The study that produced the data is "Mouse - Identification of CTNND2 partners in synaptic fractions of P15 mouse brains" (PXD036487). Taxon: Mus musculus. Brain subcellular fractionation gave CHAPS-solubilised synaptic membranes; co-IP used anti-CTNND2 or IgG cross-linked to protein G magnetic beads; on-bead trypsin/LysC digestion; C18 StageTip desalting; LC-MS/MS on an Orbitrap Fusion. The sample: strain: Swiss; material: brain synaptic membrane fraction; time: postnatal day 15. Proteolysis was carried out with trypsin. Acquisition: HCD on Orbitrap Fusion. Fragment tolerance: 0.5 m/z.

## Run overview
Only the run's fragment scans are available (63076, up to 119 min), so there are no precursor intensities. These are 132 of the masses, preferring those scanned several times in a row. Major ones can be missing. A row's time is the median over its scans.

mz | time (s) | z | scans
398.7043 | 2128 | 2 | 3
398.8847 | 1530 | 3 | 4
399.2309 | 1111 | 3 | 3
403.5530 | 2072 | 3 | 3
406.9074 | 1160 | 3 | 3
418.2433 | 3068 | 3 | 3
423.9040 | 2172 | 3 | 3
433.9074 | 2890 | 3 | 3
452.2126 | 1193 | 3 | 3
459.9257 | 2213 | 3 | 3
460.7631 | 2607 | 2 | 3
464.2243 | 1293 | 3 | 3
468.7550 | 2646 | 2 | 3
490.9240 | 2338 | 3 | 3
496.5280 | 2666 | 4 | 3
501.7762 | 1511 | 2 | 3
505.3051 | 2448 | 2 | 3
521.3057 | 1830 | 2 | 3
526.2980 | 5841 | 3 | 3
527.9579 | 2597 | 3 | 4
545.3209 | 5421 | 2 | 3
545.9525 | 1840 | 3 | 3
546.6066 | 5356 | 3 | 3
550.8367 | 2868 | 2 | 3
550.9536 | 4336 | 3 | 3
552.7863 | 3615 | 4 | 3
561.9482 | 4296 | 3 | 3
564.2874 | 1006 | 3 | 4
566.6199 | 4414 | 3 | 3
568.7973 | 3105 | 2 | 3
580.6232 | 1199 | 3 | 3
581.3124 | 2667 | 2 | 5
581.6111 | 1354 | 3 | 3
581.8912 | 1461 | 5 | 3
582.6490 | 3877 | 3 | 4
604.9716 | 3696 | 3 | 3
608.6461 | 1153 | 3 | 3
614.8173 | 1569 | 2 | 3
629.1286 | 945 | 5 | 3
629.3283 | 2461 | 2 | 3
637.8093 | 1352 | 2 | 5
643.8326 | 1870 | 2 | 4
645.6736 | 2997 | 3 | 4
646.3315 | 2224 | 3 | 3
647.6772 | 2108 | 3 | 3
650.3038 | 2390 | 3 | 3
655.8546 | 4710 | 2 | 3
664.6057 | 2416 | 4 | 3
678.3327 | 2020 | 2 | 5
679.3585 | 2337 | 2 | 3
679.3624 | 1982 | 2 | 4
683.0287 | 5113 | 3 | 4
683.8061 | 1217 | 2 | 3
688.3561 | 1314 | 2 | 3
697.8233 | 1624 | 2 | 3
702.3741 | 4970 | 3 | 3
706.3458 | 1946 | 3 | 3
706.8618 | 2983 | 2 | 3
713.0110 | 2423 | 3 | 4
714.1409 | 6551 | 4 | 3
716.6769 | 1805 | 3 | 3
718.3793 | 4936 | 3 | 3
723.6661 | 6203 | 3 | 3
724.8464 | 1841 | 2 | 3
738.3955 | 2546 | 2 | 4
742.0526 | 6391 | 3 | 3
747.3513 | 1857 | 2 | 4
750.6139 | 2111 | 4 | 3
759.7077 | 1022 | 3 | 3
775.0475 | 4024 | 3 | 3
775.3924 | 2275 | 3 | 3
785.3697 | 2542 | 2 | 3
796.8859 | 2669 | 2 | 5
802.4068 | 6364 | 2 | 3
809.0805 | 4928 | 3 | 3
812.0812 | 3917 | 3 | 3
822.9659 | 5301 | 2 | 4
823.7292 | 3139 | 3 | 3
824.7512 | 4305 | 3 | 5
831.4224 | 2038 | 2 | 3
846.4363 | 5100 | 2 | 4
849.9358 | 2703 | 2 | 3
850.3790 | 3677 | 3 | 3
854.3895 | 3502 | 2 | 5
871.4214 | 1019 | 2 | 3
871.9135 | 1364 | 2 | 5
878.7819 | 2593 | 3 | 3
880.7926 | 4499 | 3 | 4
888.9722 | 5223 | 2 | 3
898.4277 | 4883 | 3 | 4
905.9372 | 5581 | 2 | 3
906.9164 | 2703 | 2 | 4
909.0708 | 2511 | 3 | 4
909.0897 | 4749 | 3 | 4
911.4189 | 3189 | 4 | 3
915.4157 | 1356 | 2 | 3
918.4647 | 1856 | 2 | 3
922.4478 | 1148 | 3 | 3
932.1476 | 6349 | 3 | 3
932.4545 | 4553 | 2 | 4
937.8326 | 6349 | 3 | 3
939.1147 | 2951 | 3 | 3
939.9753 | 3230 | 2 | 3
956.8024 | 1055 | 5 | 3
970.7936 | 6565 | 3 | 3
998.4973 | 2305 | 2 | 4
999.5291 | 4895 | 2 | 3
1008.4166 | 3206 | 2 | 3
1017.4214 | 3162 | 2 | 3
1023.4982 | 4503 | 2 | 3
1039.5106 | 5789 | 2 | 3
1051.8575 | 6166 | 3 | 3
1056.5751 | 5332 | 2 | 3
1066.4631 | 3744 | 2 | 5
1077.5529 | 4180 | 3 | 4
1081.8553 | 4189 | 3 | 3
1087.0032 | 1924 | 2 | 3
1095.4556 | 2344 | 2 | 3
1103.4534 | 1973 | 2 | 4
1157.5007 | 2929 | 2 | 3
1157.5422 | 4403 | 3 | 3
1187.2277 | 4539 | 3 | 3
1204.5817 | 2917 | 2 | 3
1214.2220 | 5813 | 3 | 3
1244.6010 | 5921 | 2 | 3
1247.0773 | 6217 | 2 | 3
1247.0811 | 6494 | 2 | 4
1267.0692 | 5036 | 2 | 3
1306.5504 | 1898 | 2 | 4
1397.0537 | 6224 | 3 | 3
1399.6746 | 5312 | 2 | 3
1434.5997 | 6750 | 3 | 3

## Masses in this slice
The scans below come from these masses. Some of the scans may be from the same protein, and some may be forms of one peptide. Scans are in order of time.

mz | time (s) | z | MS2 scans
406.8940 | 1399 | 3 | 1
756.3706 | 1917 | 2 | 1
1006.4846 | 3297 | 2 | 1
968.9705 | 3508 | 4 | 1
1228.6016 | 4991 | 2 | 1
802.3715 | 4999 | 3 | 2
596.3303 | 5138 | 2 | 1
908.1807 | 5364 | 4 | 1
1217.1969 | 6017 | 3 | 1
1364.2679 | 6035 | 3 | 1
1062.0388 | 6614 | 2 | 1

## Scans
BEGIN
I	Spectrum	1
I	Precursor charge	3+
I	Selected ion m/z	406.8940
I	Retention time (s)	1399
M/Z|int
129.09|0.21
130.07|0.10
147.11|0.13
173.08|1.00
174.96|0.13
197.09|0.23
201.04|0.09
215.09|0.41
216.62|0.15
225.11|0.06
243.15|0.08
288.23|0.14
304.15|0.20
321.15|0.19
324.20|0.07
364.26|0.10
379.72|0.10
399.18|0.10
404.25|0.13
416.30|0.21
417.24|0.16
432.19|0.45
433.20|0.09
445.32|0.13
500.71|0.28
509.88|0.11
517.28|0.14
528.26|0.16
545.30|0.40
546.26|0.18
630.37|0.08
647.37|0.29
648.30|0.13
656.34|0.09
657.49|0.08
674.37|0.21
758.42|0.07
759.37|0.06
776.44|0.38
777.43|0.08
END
Match: ESSKEIIEKR [more likely than not, 75%] or ESSIKTIGDLR [less likely, 5%] or another sequence or form [less likely, 20%]
Fragment matches (best match): [(174.96, "y1+"), (545.30, "y4+"), (304.15, "b3+"), (674.37, "b6+"), (528.26, "y4-NH3+"), (216.62, "b4++ or y3++"), (432.19, "y3+ or b4+"), (546.26, "y4+ M+1")]

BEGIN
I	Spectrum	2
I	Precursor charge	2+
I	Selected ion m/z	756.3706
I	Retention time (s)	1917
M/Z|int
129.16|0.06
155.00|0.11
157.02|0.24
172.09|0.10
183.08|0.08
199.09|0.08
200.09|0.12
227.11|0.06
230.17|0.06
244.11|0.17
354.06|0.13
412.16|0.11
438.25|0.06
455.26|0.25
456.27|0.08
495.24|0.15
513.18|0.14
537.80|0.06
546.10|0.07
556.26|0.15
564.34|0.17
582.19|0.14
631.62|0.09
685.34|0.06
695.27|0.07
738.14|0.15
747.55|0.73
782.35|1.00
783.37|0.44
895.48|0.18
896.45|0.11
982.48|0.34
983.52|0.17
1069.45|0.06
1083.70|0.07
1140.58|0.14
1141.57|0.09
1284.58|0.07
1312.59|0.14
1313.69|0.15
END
Match: QAGDGTSLPETPNPK [almost certain, 99%]
Fragment matches: [(244.11, "y2+"), (455.26, "y4+"), (556.26, "y5+"), (685.34, "y6+"), (782.35, "y7+"), (895.48, "y8+"), (982.48, "y9+"), (1083.70, "y10+"), (1140.58, "y11+"), (1312.59, "y13+"), (200.09, "b2+"), (129.16, "y1-H2O+"), (227.11, "y2-NH3+"), (438.25, "y4-NH3+"), (183.08, "b2-NH3+"), (354.06, "b4-H2O+"), (412.16, "b5-NH3+"), (513.18, "b6-NH3+"), (172.09, "a2+"), (747.55, "p-H2O++"), (456.27, "y4+ M+1"), (783.37, "y7+ M+1"), (896.45, "y8+ M+1"), (983.52, "y9+ M+1"), (1141.57, "y11+ M+1")]

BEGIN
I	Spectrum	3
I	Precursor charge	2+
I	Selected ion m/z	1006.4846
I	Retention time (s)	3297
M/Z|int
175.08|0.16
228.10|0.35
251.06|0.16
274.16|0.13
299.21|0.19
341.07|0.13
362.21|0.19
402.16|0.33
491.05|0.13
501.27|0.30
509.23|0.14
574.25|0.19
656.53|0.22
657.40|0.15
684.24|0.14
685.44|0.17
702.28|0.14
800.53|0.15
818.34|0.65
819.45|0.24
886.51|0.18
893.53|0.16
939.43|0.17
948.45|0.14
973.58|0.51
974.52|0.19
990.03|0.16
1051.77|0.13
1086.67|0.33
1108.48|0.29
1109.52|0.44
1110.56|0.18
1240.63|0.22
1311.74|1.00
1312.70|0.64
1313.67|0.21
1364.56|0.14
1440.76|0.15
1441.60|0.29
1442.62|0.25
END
Match: ALSNSVSNMGLSDSSSLGSAK [about even, 60%] or another sequence or form [about even, 40%]
Fragment matches: [(362.21, "y4+"), (1051.77, "y11+"), (1108.48, "y12+"), (1440.76, "y15+"), (886.51, "b9-H2O+")]

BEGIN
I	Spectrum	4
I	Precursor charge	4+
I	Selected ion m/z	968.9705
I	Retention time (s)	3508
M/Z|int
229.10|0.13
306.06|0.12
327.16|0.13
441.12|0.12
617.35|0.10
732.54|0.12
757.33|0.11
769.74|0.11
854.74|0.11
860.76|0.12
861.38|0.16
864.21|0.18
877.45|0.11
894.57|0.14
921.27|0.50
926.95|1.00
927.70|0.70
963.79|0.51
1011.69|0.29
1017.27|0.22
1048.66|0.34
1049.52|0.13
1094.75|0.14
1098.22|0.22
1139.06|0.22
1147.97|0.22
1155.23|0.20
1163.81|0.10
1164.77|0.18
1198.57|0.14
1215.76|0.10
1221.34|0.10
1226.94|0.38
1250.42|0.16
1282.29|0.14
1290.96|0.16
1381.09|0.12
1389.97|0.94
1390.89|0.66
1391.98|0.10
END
Match: NDPMMSFAAQPTQGSLVNQNLLHHQHQTQGALGGSR via the M+2 peak [highly likely, 85%] or another sequence or form [less likely, 15%]
Fragment matches: [(617.35, "y7+"), (757.33, "y14++"), (927.70, "y17++"), (1048.66, "y19++"), (1098.22, "y20++"), (732.54, "y20+++"), (1226.94, "y23++"), (1290.96, "y24++"), (1389.97, "y26++"), (926.95, "y26+++"), (327.16, "b3+"), (441.12, "b4-NH3+"), (877.45, "b8-NH3+"), (894.57, "y25+++ or b8+")]

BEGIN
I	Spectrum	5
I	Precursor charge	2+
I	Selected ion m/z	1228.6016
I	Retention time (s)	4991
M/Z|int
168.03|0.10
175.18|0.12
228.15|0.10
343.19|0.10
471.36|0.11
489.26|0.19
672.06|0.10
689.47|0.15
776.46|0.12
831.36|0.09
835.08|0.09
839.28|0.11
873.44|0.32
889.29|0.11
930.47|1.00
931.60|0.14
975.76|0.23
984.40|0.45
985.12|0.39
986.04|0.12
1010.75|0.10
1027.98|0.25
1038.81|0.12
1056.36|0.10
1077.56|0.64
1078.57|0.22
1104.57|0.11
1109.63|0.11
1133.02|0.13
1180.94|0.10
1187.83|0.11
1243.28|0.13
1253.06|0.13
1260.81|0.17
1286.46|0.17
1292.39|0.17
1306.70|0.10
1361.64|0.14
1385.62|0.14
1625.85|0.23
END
Match: SSGLGSPTGSFNSTVFGPSSLNSLR [highly likely, 90%]
Fragment matches: [(689.47, "y6+"), (776.46, "y7+"), (873.44, "y8+"), (930.47, "y9+"), (1077.56, "y10+"), (1625.85, "y15+"), (984.40, "y19++"), (1027.98, "y20++"), (831.36, "b10+"), (975.76, "y19-H2O++"), (1361.64, "b15-H2O+"), (175.18, "y1+ or b2+"), (471.36, "y4-H2O+ or b6-H2O+"), (489.26, "b6+ or y4+"), (931.60, "y9+ M+1"), (1078.57, "y10+ M+1")]

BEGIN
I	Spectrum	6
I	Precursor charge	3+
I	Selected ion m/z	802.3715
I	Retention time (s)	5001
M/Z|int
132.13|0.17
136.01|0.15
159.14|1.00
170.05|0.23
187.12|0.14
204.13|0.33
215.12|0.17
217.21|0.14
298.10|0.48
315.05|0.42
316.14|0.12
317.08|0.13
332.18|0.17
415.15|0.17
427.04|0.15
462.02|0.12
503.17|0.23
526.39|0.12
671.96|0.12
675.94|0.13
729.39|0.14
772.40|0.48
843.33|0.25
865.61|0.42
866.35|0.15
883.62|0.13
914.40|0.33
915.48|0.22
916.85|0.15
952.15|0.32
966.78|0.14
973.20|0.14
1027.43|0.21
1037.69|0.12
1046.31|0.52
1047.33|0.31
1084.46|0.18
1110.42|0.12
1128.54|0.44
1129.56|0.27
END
Match: WQFDVWSNDVTLANHMEAGGK [almost certain, 99%]
Fragment matches: [(204.13, "y2+"), (332.18, "y4+"), (729.39, "y7+"), (843.33, "y8+"), (914.40, "y9+"), (1027.43, "y10+"), (1128.54, "y11+"), (671.96, "y13++"), (772.40, "y15++"), (865.61, "y16++"), (1046.31, "y19++"), (315.05, "b2+"), (973.20, "b16++"), (1037.69, "b17++"), (187.12, "y2-NH3+"), (298.10, "b2-NH3+"), (159.14, "imm(W)"), (915.48, "y9+ M+1"), (1129.56, "y11+ M+1")]

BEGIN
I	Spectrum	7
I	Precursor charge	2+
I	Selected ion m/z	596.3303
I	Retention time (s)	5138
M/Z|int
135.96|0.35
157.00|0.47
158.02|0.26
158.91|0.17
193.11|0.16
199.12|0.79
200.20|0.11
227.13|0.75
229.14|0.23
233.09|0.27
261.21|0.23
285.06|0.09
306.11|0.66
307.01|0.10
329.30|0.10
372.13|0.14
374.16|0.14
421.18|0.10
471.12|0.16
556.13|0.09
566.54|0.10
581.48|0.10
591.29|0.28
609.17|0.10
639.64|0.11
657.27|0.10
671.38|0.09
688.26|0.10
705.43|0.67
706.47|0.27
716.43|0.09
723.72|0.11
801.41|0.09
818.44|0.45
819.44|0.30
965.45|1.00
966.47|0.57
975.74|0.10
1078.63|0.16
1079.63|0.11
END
Match: ILFLNGLDMR [almost certain, 99%]
Fragment matches: [(306.11, "y2+"), (421.18, "y3+"), (591.29, "y5+"), (705.43, "y6+"), (818.44, "y7+"), (965.45, "y8+"), (1078.63, "y9+"), (227.13, "b2+"), (374.16, "b3+"), (157.00, "y1-H2O+"), (688.26, "y6-NH3+"), (801.41, "y7-NH3+"), (199.12, "a2+"), (706.47, "y6+ M+1"), (819.44, "y7+ M+1"), (966.47, "y8+ M+1"), (1079.63, "y9+ M+1")]

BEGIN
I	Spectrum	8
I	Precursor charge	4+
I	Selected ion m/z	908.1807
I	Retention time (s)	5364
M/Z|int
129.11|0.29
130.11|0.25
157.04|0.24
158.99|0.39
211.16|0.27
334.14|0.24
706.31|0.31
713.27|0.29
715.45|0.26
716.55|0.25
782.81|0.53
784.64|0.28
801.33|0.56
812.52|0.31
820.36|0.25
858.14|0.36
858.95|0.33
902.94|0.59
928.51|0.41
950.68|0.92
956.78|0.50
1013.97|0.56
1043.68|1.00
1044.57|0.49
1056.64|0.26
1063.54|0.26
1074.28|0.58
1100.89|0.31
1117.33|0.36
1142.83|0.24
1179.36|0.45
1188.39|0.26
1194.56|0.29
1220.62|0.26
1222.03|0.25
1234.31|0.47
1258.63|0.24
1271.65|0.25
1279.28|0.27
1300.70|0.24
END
Match: LRWEQVENSEGTIWGQLGEDSDYDKLSDMVK via the M+2 peak [highly likely, 90%]
Fragment matches: [(820.36, "y7+"), (1300.70, "y11+"), (801.33, "y14++"), (858.14, "y15++"), (950.68, "y17++"), (1043.68, "y18++"), (1179.36, "y21++"), (713.27, "b5+"), (812.52, "b6+"), (1271.65, "b10+"), (715.45, "b12++"), (1013.97, "b17++"), (129.11, "y1-H2O+"), (158.99, "imm(W)")]

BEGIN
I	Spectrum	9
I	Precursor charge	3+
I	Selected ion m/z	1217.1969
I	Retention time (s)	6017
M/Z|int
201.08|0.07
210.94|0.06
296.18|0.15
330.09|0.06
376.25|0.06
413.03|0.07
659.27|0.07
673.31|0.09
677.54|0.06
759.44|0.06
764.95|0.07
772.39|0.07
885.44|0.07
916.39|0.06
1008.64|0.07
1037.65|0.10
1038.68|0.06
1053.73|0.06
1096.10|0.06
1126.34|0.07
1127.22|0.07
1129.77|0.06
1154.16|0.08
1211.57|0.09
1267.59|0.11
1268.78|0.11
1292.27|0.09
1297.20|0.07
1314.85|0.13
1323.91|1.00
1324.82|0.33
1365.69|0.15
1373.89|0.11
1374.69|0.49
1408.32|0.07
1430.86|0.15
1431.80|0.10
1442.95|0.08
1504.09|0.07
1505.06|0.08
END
Match: LSIVDDFLTPENDYEEMSFHDDQGSFVTNER [highly likely, 90%]
Fragment matches: [(1037.65, "y9+"), (1267.59, "y11+"), (1096.10, "y18++"), (1323.91, "y22++"), (1373.89, "y23++"), (916.39, "y23+++"), (1430.86, "y24++"), (1504.09, "y25++"), (201.08, "b2+"), (413.03, "b4+"), (1442.95, "b25++"), (296.18, "b3-H2O+"), (772.39, "b7-H2O+"), (1314.85, "y22-H2O++ or y22-NH3++"), (1038.68, "y9+ M+1"), (1268.78, "y11+ M+1")]

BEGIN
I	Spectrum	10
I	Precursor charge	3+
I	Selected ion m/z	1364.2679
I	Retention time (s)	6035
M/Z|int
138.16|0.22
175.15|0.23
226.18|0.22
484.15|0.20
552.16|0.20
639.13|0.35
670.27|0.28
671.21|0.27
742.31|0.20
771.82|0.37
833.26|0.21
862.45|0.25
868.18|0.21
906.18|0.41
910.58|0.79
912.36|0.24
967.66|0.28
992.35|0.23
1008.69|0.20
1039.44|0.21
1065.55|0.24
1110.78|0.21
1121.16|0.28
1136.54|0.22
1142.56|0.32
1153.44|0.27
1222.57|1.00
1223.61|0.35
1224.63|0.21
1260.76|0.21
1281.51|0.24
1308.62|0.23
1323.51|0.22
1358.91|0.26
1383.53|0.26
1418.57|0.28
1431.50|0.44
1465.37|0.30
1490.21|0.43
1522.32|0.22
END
Match: KEPDAEPAEGEEEEAQAATTDAPNGDLTPEMILSMMDR via the M+2 peak [highly likely, 85%] or KEPDAEPAEGEEEEAQAATTDAPN[+0.9840]GDLTPEMILSMMDR via the M+1 peak [less likely, 5%]
Fragment matches (best match): [(175.15, "y1+"), (552.16, "y4+"), (639.13, "y5+"), (1222.57, "y10+"), (1323.51, "y11+"), (910.58, "y16++"), (670.27, "b6+"), (484.15, "b9++"), (1153.44, "b11+"), (906.18, "b17++"), (992.35, "b19++"), (1136.54, "b11-NH3+"), (1260.76, "b25-H2O++"), (1383.53, "b27++ or a13+"), (1223.61, "y10+ M+1")]

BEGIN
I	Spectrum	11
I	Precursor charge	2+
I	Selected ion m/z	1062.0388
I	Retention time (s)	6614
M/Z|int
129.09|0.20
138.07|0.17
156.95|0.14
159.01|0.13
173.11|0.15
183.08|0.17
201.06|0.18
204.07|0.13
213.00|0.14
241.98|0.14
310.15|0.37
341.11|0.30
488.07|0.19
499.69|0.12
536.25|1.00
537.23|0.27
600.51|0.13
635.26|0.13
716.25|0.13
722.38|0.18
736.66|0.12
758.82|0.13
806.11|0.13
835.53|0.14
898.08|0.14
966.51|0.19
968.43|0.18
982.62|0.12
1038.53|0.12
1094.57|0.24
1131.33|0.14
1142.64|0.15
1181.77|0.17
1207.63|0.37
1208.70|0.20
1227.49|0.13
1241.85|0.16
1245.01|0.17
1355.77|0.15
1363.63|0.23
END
Match: LSEPDQFVLQMLSVPEYK [almost certain, 99%]
Fragment matches: [(310.15, "y2+"), (536.25, "y4+"), (635.26, "y5+"), (722.38, "y6+"), (835.53, "y7+"), (966.51, "y8+"), (1094.57, "y9+"), (1207.63, "y10+"), (201.06, "b2+"), (129.09, "y1-H2O+"), (183.08, "b2-H2O+"), (173.11, "a2+"), (537.23, "y4+ M+1"), (1208.70, "y10+ M+1")]

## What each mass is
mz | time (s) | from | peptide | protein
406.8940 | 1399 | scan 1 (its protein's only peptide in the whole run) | ESSKEIIEKR (uncertain) | Zfp3, if the peptide is right (rests on one peptide)
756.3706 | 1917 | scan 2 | QAGDGTSLPETPNPK | Grid2ip
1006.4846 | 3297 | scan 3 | ALSNSVSNMGLSDSSSLGSAK (uncertain) | Foxo3, if the peptide is right
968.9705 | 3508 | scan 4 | NDPMMSFAAQPTQGSLVNQNLLHHQHQTQGALGGSR via the M+2 peak | Foxo3
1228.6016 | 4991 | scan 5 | SSGLGSPTGSFNSTVFGPSSLNSLR | Foxo3
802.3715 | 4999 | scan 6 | WQFDVWSNDVTLANHMEAGGK | Adcy5
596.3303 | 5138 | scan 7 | ILFLNGLDMR | Grid2ip
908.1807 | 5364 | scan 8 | LRWEQVENSEGTIWGQLGEDSDYDKLSDMVK via the M+2 peak | Grid2ip
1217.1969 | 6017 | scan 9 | LSIVDDFLTPENDYEEMSFHDDQGSFVTNER | Grid2ip
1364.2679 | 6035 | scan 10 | KEPDAEPAEGEEEEAQAATTDAPNGDLTPEMILSMMDR via the M+2 peak | Ctcf
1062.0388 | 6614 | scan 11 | LSEPDQFVLQMLSVPEYK | Grid2ip

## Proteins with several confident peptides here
- Scans 2, 7, 8, 9 and 11: 5 peptides of Delphilin (Grid2ip, Q0QWG9). These scans cover residues 310-319, 528-542, 686-716, 825-855 and 952-969 of its 1203 residues.
- Scans 4 and 5: 2 peptides of Forkhead box protein O3 (Foxo3, Q9WVH4). These scans cover residues 419-443 and 512-547 of its 672 residues. Scan 3 may belong here too.